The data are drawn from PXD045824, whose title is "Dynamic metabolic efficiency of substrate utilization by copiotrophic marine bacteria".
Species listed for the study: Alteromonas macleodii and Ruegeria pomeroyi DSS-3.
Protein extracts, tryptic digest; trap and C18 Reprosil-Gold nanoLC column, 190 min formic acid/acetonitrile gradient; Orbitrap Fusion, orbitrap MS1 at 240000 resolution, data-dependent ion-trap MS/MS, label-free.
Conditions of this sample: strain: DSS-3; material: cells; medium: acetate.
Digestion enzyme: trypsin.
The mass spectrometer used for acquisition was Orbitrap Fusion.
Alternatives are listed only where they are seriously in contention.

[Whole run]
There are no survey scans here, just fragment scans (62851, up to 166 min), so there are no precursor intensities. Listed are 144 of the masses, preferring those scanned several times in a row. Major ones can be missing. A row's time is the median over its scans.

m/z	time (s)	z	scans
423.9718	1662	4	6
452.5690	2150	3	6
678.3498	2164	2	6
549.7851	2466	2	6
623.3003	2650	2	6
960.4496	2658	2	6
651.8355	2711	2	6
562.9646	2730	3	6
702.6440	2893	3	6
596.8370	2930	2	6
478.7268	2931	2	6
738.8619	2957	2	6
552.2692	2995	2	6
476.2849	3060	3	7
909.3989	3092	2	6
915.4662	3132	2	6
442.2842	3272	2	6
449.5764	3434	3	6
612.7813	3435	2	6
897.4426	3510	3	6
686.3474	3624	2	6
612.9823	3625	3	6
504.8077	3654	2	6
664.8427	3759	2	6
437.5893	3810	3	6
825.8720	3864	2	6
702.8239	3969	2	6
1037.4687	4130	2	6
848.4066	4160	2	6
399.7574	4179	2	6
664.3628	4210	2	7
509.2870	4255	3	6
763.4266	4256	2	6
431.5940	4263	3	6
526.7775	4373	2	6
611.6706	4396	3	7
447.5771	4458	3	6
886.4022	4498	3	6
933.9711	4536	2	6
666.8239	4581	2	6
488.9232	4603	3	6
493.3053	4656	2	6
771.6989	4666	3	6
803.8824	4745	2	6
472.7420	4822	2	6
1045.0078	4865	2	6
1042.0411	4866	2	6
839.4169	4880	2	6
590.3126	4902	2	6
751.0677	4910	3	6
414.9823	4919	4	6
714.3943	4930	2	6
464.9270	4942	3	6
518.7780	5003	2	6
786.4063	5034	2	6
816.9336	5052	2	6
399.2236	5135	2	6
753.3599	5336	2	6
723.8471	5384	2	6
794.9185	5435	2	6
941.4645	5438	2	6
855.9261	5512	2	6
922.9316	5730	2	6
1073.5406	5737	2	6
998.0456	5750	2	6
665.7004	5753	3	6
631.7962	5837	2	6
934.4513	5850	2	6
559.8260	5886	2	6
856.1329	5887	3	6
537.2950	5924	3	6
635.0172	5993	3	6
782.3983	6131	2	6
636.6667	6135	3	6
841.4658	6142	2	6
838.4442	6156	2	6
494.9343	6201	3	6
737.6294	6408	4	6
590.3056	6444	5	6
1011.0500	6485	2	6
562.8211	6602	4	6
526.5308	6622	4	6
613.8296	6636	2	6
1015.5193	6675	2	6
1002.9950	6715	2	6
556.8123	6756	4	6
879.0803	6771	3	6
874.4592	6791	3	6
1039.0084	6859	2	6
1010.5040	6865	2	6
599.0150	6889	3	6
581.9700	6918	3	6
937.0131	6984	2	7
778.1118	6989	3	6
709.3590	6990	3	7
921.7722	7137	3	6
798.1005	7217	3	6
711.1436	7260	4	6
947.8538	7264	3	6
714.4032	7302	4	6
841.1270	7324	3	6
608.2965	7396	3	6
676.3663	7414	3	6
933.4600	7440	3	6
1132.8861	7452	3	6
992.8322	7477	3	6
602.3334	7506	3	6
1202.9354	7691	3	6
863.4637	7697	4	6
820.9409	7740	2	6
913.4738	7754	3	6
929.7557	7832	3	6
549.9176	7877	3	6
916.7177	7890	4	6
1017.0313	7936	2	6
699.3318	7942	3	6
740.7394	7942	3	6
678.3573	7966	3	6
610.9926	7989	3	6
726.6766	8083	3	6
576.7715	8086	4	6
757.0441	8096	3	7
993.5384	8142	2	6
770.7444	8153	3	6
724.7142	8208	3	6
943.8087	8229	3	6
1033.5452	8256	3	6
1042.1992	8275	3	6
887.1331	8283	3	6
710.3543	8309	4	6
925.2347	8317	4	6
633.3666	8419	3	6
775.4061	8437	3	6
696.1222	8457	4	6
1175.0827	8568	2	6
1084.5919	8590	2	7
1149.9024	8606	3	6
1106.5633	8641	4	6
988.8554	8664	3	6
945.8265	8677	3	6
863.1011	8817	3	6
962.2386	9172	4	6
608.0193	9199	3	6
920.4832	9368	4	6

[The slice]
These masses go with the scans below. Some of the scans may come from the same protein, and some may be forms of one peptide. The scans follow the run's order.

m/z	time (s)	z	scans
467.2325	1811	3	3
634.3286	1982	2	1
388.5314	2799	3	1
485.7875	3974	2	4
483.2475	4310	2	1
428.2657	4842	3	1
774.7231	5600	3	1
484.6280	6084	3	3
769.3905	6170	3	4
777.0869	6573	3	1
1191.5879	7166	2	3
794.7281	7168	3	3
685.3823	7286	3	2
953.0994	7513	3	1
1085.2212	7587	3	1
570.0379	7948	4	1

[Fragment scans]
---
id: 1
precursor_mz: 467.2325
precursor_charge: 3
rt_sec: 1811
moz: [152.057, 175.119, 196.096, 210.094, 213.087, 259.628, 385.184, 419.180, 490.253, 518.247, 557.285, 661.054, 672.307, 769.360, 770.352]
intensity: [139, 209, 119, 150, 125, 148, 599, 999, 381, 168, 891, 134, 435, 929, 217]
Leading candidate: HGSHVLPDSSAHR
Conf.: 99%
Assigned peaks: 175.119 is y1, 210.094 is b4 2+, 213.087 is internal-PD, 259.628 is b5 2+, 385.184 is y7 2+, 419.180 is b4, 490.253 is a5, 518.247 is b5, 557.285 is y5, 672.307 is y6, 769.360 is y7

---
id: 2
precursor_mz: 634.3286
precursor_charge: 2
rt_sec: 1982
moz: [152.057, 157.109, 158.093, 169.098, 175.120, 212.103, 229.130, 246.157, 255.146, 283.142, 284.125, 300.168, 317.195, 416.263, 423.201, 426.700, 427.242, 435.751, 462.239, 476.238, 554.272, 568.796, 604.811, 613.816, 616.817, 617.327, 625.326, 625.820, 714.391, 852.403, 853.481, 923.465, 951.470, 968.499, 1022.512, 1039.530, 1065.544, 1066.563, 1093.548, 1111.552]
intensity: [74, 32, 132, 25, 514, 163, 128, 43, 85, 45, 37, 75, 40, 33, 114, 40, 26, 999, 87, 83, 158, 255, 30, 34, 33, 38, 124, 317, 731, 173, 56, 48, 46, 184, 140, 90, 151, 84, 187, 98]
Leading candidate: GGPADRPSNVAAR
Conf.: 99%
Assigned peaks: 157.109 is y1-H2O, 158.093 is y1-NH3, 169.098 is internal-PA, 175.120 is y1, 212.103 is b3, 229.130 is y2-NH3, 246.157 is y2, 255.146 is a4, 283.142 is b4, 284.125 is internal-PAD, 300.168 is y3-NH3, 317.195 is y3, 416.263 is y4, 426.700 is b9 2+, 427.242 is y8-NH3 2+, 435.751 is y8 2+, 476.238 is b10 2+, 554.272 is b6, 568.796 is y11-NH3 2+, 625.326 is parent-H2O 2+, 625.820 is parent-NH3 2+, 714.391 is y7, 852.403 is b9, 951.470 is b10, 968.499 is y9-NH3, 1022.512 is b11, 1039.530 is y10-NH3, 1065.544 is a12, 1093.548 is b12

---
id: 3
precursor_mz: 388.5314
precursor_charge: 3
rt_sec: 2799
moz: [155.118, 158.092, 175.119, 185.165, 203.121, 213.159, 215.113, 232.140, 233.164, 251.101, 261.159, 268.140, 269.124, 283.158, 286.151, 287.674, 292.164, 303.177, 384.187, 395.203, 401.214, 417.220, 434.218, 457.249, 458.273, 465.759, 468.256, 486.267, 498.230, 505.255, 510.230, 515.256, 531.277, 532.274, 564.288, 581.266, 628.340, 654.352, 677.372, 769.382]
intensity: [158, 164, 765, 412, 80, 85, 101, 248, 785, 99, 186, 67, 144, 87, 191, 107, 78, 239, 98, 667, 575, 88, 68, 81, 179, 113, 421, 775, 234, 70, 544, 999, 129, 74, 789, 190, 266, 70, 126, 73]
Leading candidate: ERLSPADYGR
Conf.: 99%
Assigned peaks: 158.092 is y1-NH3, 175.119 is y1, 215.113 is y2-NH3, 232.140 is y2, 268.140 is b2-H2O, 269.124 is b2-NH3, 283.158 is b5-H2O 2+, 286.151 is b2, 292.164 is b5 2+, 395.203 is y3, 458.273 is a4, 468.256 is b4-H2O, 486.267 is b4, 510.230 is y4, 581.266 is y5, 654.352 is b6, 769.382 is b7

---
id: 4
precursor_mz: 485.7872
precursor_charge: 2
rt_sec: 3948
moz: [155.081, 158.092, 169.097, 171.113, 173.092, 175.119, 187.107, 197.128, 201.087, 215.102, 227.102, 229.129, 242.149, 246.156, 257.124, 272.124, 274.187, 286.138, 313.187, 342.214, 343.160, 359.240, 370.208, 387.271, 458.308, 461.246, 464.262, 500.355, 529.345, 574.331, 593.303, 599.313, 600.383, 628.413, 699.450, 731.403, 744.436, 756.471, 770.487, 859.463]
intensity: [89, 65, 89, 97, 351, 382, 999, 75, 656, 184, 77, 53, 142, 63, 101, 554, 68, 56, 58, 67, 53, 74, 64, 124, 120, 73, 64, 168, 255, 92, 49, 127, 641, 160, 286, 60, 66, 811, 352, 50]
Leading candidate: AEAVAAVLAR
Conf.: 99%
Assigned peaks: 158.092 is y1-NH3, 171.113 is internal-AV, 173.092 is a2, 175.119 is y1, 201.087 is b2, 229.129 is y2-NH3, 242.149 is internal-AVA, 246.156 is y2, 272.124 is b3, 313.187 is internal-AVAA, 342.214 is y3-NH3, 359.240 is y3, 458.308 is y4, 529.345 is y5, 600.383 is y6, 699.450 is y7, 770.487 is y8
Further peaks fit a co-eluting peptide: DVGAQIIVR [z=2] - 215.102 is b2, 274.187 is y2, 343.160 is b4, 387.271 is y3, 500.355 is y4, 628.413 is y5, 756.471 is y7

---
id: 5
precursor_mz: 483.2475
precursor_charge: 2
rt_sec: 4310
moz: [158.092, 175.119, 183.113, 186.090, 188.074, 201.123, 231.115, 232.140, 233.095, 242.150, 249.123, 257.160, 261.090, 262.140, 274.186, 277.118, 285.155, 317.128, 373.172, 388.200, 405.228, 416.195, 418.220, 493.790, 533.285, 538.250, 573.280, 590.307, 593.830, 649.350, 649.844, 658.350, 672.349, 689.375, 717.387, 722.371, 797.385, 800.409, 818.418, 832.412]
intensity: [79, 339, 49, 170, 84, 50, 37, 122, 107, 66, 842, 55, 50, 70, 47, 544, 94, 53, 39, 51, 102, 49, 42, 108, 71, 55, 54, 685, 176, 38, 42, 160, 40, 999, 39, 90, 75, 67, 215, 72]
Leading candidate: FEVGQMVR
Conf.: 99%
Assigned peaks: 158.092 is y1-NH3, 175.119 is y1, 231.115 is internal-MV, 249.123 is a2, 257.160 is y2-NH3, 274.186 is y2, 277.118 is b2, 285.155 is internal-VGQ, 317.128 is internal-GQM, 388.200 is y3-NH3, 405.228 is y3, 416.195 is internal-VGQM, 533.285 is y4, 573.280 is y5-NH3, 590.307 is y5, 672.349 is y6-NH3, 689.375 is y6, 800.409 is y7-H2O, 818.418 is y7

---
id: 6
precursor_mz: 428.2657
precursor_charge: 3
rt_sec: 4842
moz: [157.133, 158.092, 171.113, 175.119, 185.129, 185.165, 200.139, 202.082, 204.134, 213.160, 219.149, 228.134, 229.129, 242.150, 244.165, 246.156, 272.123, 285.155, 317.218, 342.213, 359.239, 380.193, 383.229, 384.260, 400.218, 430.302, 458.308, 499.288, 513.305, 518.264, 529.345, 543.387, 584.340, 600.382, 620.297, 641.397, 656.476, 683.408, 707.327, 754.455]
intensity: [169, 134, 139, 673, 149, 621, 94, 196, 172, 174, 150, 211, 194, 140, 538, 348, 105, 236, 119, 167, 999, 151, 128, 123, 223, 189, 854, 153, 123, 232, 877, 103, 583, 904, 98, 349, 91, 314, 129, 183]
Relative to scan 4, this peptide measures about 312.22 Da heavier. Recurring here: scan 4's y1, y2, y3, y4, y5 and y6. Shifted by that mass: that scan's b2 to 513.305 (b5 here), b3 to 584.340 (b6 here).
Leading candidate: ALKAEAVAAVLAR
Conf.: 99%
Assigned peaks: 157.133 is a2, 158.092 is y1-NH3, 171.113 is internal-AV, 175.119 is y1, 185.129 is b2, 185.165 is internal-VL-CO, 200.139 is internal-KA, 213.160 is internal-VL, 229.129 is y2-NH3, 242.150 is internal-AVA, 246.156 is y2, 272.123 is internal-AEA, 359.239 is y3, 384.260 is b4, 400.218 is internal-KAEA, 458.308 is y4, 513.305 is b5, 529.345 is y5, 584.340 is b6, 600.382 is y6, 683.408 is b7

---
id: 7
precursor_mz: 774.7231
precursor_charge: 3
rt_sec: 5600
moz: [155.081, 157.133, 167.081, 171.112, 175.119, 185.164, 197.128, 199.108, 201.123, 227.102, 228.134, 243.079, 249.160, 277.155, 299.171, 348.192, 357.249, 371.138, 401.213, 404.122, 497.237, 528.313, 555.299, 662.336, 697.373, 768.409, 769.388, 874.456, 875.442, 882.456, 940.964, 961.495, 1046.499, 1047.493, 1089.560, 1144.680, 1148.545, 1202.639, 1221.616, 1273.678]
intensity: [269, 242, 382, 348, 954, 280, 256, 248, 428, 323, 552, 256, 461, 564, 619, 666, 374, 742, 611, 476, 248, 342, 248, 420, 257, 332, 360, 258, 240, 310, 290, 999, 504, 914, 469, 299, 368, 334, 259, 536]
Leading candidate: QMQIDM(ox)ESQAGPVHLIGNPLK
Conf.: 60%
Assigned peaks: 243.079 is b2-NH3, 357.249 is y3, 371.138 is b3-NH3, 528.313 is y5, 1144.680 is y11

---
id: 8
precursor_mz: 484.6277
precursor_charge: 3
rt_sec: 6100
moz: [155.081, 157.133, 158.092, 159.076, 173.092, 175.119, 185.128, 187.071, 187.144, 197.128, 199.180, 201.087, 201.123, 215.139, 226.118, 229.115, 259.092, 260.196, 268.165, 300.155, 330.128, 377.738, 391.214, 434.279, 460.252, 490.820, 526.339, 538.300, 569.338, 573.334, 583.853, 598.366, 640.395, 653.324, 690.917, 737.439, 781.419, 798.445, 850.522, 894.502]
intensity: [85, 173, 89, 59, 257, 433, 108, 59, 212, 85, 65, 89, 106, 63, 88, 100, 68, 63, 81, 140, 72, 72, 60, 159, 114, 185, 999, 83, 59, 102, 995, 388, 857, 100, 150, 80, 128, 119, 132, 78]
Leading candidate: ATLDALLRPALAAR
Conf.: 99%
Assigned peaks: 155.081 is b2-H2O, 157.133 is internal-AL-CO, 158.092 is y1-NH3, 159.076 is internal-DA-CO, 173.092 is b2, 175.119 is y1, 185.128 is internal-AL, 187.071 is internal-DA, 187.144 is internal-TL-CO, 197.128 is internal-TL-H2O, 215.139 is internal-TL, 268.165 is b3-H2O, 300.155 is internal-LDA, 377.738 is y7 2+, 434.279 is y8 2+, 490.820 is y9 2+, 526.339 is y10 2+, 583.853 is y11 2+, 598.366 is y6, 640.395 is y12 2+, 690.917 is y13 2+, 737.439 is y7-NH3, 850.522 is y8-NH3

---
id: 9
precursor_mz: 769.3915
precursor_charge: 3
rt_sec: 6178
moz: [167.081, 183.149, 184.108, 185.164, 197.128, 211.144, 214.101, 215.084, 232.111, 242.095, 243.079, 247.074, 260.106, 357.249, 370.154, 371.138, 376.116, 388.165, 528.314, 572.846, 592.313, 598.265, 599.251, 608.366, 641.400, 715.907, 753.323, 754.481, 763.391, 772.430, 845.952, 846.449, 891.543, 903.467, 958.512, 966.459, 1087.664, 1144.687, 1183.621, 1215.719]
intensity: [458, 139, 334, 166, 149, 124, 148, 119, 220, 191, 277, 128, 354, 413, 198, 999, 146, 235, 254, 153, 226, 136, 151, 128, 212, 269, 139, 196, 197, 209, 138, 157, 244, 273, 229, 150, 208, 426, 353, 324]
Leading candidate: QMQIDMESQAGPVHLIGNPLK
Conf.: 99%
Assigned peaks: 183.149 is internal-PL-CO, 197.128 is internal-PV, 211.144 is internal-PL, 232.111 is a2, 242.095 is b2-H2O, 243.079 is b2-NH3, 247.074 is internal-DM, 260.106 is b2, 357.249 is y3, 370.154 is b3-H2O, 371.138 is b3-NH3, 376.116 is internal-DME, 388.165 is b3, 528.314 is y5, 572.846 is y11 2+, 598.265 is b5-H2O, 599.251 is b5-NH3, 608.366 is y12 2+, 641.400 is y6, 715.907 is y14 2+, 754.481 is y7, 763.391 is parent-H2O 3+, 845.952 is y16 2+, 846.449 is y16 2+ M+1, 891.543 is y8, 903.467 is y17 2+, 966.459 is b18-H2O 2+, 1087.664 is y10, 1144.687 is y11, 1215.719 is y12

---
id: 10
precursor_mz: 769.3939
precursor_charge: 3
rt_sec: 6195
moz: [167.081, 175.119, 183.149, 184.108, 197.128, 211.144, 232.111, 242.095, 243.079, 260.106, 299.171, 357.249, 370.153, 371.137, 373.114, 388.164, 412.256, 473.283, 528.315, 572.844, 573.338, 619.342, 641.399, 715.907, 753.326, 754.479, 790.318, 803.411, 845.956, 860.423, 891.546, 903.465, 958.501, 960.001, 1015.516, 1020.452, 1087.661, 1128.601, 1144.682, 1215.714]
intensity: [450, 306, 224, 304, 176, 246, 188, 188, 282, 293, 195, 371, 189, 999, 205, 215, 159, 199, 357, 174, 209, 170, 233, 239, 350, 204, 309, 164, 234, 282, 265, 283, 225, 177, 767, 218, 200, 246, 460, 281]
Same precursor as scan 9 and at about the same time. Recurring here: that scan's y8, y10, y11, y11 2+, y12, y14 2+, y16 2+ and y17 2+.
Leading candidate: QMQIDMESQAGPVHLIGNPLK
Conf.: 99%
Assigned peaks: 183.149 is internal-PL-CO, 197.128 is internal-PV, 211.144 is internal-PL, 232.111 is a2, 242.095 is b2-H2O, 243.079 is b2-NH3, 260.106 is b2, 357.249 is y3, 370.153 is b3-H2O, 371.137 is b3-NH3, 388.164 is b3, 528.315 is y5, 572.844 is y11 2+, 641.399 is y6, 715.907 is y14 2+, 754.479 is y7, 845.956 is y16 2+, 891.546 is y8, 903.465 is y17 2+, 960.001 is y18 2+, 1015.516 is y19-NH3 2+, 1087.661 is y10, 1144.682 is y11, 1215.714 is y12

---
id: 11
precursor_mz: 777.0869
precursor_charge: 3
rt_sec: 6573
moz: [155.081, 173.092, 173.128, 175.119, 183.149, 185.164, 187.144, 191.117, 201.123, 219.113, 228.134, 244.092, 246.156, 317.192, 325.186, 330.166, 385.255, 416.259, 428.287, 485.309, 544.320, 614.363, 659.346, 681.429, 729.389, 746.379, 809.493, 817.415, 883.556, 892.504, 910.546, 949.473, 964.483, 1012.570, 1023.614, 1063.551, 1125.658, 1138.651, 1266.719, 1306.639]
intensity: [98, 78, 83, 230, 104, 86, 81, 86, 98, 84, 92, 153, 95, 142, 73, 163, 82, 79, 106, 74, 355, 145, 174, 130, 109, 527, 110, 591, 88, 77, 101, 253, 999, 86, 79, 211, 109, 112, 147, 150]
Leading candidate: KVTVGPVQTIDQVFASDQVAAR
Conf.: 99%
Assigned peaks: 155.081 is internal-GP, 173.128 is internal-VT-CO, 175.119 is y1, 191.117 is internal-FA-CO, 201.123 is internal-VT, 219.113 is internal-FA, 228.134 is internal-VQ, 244.092 is internal-DQ, 246.156 is y2, 317.192 is y3, 325.186 is internal-PVQ, 330.166 is internal-TID, 416.259 is y4, 428.287 is b4, 485.309 is b5, 544.320 is y5, 659.346 is y6, 681.429 is b7, 746.379 is y7, 809.493 is b8, 817.415 is y8, 910.546 is b9, 964.483 is y9, 1023.614 is b10, 1063.551 is y10, 1138.651 is b11, 1266.719 is b12, 1306.639 is y12

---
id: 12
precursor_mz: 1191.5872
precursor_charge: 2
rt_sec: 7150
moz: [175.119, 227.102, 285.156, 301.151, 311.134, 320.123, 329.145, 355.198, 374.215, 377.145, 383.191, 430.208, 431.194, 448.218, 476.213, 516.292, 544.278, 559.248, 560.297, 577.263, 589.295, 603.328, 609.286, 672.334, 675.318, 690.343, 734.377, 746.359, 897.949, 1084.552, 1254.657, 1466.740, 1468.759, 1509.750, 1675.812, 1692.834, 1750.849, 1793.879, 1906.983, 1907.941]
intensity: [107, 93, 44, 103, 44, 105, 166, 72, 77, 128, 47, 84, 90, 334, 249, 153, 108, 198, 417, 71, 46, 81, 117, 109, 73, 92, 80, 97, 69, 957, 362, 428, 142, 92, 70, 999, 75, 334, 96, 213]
Leading candidate: FGDGVITPEPDGIPQLADWQAR
Conf.: 99%
Assigned peaks: 175.119 is y1, 227.102 is internal-PE, 320.123 is b3, 329.145 is internal-GDGV, 374.215 is y3, 377.145 is b4, 383.191 is internal-PDGI, 448.218 is a5, 476.213 is b5, 560.297 is y4, 589.295 is b6, 609.286 is internal-PEPDGI, 672.334 is b7-H2O, 675.318 is y5, 690.343 is b7, 746.359 is y6, 1084.552 is y9, 1254.657 is y11, 1466.740 is y13, 1675.812 is y15-NH3, 1692.834 is y15, 1793.879 is y16, 1906.983 is y17

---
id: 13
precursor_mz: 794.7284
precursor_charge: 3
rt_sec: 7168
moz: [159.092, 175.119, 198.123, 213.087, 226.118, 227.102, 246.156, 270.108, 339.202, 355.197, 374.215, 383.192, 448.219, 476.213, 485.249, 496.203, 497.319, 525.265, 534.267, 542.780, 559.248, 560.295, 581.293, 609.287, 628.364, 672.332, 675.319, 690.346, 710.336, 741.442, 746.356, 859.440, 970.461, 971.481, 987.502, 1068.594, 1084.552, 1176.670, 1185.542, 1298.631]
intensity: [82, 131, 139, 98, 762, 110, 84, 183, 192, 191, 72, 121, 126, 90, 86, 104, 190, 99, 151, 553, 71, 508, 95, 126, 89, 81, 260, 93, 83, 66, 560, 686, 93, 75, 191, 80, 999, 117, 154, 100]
The same neutral mass as scan 12, at another charge and at about the same time. Shared peaks include that scan's b5, b7, y1, y3, y4, y5, y6 and y9.
Leading candidate: FGDGVITPEPDGIPQLADWQAR
Conf.: 99%
Assigned peaks: 159.092 is imm(W), 175.119 is y1, 198.123 is internal-PQ-CO, 213.087 is internal-PD, 226.118 is internal-PQ, 227.102 is internal-PE, 246.156 is y2, 270.108 is internal-PDG, 339.202 is internal-IPQ, 374.215 is y3, 383.192 is internal-PDGI, 448.219 is a5, 476.213 is b5, 485.249 is y8-H2O 2+, 496.203 is internal-PEPDG, 525.265 is internal-PQLAD, 534.267 is y9-NH3 2+, 542.780 is y9 2+, 560.295 is y4, 609.287 is internal-PEPDGI, 672.332 is b7-H2O, 675.319 is y5, 690.346 is b7, 746.356 is y6, 859.440 is y7, 987.502 is y8, 1084.552 is y9, 1185.542 is b12, 1298.631 is b13

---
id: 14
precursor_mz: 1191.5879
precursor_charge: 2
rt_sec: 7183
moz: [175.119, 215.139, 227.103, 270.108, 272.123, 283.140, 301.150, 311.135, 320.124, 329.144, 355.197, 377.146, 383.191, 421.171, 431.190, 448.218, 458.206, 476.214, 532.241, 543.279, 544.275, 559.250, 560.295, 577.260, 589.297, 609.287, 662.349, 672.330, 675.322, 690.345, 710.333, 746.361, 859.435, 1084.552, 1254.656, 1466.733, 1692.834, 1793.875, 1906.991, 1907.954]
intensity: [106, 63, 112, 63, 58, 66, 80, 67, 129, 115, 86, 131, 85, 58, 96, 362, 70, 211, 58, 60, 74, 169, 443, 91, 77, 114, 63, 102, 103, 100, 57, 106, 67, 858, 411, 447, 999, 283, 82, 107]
The same precursor as scan 12. Shared peaks include scan 12's y4, y5, y6, y9, y11, y13, y15 and y16.
Leading candidate: FGDGVITPEPDGIPQLADWQAR
Conf.: 99%
Assigned peaks: 175.119 is y1, 215.139 is internal-IT, 227.103 is internal-PE, 270.108 is internal-PDG, 272.123 is internal-DGV, 320.124 is b3, 329.144 is internal-GDGV, 377.146 is b4, 383.191 is internal-PDGI, 448.218 is a5, 458.206 is b5-H2O, 476.214 is b5, 560.295 is y4, 589.297 is b6, 609.287 is internal-PEPDGI, 662.349 is a7, 672.330 is b7-H2O, 675.322 is y5, 690.345 is b7, 746.361 is y6, 859.435 is y7, 1084.552 is y9, 1254.656 is y11, 1466.733 is y13, 1692.834 is y15, 1793.875 is y16

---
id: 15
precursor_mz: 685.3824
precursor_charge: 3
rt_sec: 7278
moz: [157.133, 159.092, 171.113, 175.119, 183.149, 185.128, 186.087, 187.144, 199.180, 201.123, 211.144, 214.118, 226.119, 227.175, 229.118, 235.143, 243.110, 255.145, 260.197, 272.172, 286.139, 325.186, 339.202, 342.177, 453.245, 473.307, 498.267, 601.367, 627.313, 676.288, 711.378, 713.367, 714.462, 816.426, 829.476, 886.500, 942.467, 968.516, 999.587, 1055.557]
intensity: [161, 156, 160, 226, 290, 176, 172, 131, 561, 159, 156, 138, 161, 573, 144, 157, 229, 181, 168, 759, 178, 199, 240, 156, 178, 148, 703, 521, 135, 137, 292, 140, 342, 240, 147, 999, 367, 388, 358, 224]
Leading candidate: ILAGPTC(cam)TQLLGDLGANVIK
Conf.: 99%
Assigned peaks: 157.133 is internal-LA-CO, 171.113 is internal-LG, 185.128 is internal-LA, 186.087 is internal-AN, 199.180 is a2, 201.123 is internal-DL-CO, 214.118 is internal-NV, 226.119 is internal-AGP, 227.175 is b2, 229.118 is internal-DL, 243.110 is internal-GAN, 260.197 is y2, 286.139 is internal-LGD, 339.202 is internal-LAGP, 342.177 is internal-GANV, 473.307 is y4, 601.367 is y6, 713.367 is b7, 714.462 is y7, 829.476 is y8, 886.500 is y9, 942.467 is b9, 999.587 is y10, 1055.557 is b10

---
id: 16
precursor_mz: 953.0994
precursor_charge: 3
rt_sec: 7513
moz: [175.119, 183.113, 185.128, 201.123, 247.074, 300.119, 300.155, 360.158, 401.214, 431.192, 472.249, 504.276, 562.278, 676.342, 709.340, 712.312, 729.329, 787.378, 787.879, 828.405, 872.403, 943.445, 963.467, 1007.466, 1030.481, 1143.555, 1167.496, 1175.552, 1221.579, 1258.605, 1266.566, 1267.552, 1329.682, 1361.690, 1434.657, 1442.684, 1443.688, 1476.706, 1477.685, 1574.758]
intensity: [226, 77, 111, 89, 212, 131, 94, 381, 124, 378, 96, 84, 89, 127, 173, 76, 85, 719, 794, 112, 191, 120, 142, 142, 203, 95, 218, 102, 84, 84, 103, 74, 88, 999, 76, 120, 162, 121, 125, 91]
Leading candidate: QWGPPYVTDAEGNPSDLSAYFMAANR
Conf.: 90%
Assigned peaks: 175.119 is y1, 300.119 is internal-PSD, 562.278 is y5, 709.340 is y6, 712.312 is b6-NH3, 729.329 is b6, 828.405 is b7, 872.403 is y7, 943.445 is y8, 1030.481 is y9, 1143.555 is y10, 1258.605 is y11, 1442.684 is y13, 1443.688 is y13 M+1
Further peaks fit a co-eluting peptide: LSEPPLVC(cam)AMEGFAPER [z=2] - 201.123 is b2, 401.214 is y3, 472.249 is y4, 676.342 is y6, 1007.466 is y9, 1167.496 is y10, 1266.566 is y11, 1476.706 is y13

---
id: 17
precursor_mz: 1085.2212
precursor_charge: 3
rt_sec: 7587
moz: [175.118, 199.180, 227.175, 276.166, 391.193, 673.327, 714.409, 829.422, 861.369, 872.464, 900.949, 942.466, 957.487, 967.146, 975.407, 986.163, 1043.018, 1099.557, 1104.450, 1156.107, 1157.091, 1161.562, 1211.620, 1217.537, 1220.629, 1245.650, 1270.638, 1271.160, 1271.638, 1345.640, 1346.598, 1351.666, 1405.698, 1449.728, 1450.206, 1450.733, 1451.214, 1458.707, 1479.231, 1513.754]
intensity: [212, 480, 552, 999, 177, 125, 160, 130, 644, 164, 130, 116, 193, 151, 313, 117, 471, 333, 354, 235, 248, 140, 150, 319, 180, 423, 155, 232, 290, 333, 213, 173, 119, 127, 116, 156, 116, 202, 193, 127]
Leading candidate: ILAGPTC(cam)TQLLGDLGANVIKIENPGSGGDDTR via the M+1 peak
Conf.: 90%
Assigned peaks: 175.118 is y1, 199.180 is a2, 227.175 is b2, 276.166 is y2, 391.193 is y3, 673.327 is y13 2+, 861.369 is y9, 942.466 is b9, 975.407 is y10, 1043.018 is y21 2+, 1099.557 is y22 2+, 1104.450 is y11, 1156.107 is y23 2+, 1211.620 is y24-NH3 2+, 1217.537 is y12, 1270.638 is y25 2+, 1345.640 is y13, 1449.728 is y28 2+, 1458.707 is y14, 1513.754 is y30 2+

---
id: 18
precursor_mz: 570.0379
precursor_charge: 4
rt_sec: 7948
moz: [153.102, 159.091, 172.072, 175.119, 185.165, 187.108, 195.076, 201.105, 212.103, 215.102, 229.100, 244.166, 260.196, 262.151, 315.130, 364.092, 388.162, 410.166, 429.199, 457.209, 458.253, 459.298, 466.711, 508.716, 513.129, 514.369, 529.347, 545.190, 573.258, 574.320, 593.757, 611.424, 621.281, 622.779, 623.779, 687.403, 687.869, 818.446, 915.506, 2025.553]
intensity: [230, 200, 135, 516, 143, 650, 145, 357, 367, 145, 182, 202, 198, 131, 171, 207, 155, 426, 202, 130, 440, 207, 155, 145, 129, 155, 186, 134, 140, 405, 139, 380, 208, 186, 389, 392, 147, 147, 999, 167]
Leading candidate: none found

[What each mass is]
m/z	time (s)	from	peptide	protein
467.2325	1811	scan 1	HGSHVLPDSSAHR	nthB
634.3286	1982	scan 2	GGPADRPSNVAAR	nthB
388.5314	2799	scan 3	ERLSPADYGR	nthB
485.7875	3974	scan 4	AEAVAAVLAR	nthB
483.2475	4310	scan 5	FEVGQMVR	nthB
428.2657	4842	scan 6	ALKAEAVAAVLAR	nthB
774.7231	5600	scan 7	QMQIDM(ox)ESQAGPVHLIGNPLK (uncertain)	CAIB/BAIF family protein (Q5LPG2), if the peptide is right
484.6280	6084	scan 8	ATLDALLRPALAAR	CAIB/BAIF family protein (Q5LPG2)
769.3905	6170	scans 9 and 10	QMQIDMESQAGPVHLIGNPLK	CAIB/BAIF family protein (Q5LPG2)
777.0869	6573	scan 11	KVTVGPVQTIDQVFASDQVAAR	CAIB/BAIF family protein (Q5LPG2)
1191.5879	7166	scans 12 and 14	FGDGVITPEPDGIPQLADWQAR	nthB
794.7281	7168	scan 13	FGDGVITPEPDGIPQLADWQAR	nthB
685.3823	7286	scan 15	ILAGPTC(cam)TQLLGDLGANVIK	CAIB/BAIF family protein (Q5LPG2)
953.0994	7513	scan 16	QWGPPYVTDAEGNPSDLSAYFMAANR	CAIB/BAIF family protein (Q5LPG2)
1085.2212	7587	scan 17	ILAGPTC(cam)TQLLGDLGANVIKIENPGSGGDDTR via the M+1 peak	CAIB/BAIF family protein (Q5LPG2)
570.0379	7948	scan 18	unassigned	-

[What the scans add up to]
- Scans 1, 2, 3, 4, 5, 6, 12, 13 and 14: 7 peptides of Nitrile hydratase subunit beta (nthB, Q5LTU7). These scans cover residues 11-32, 56-65, 106-139 and 171-183 of its 224 residues.
- Scans 8, 9, 10, 11, 15, 16 and 17: 6 peptides of CAIB/BAIF family protein (SPO2886, Q5LPG2). These scans cover residues 22-79, 298-311 and 324-366 of its 397 residues. Scan 7 may belong here too.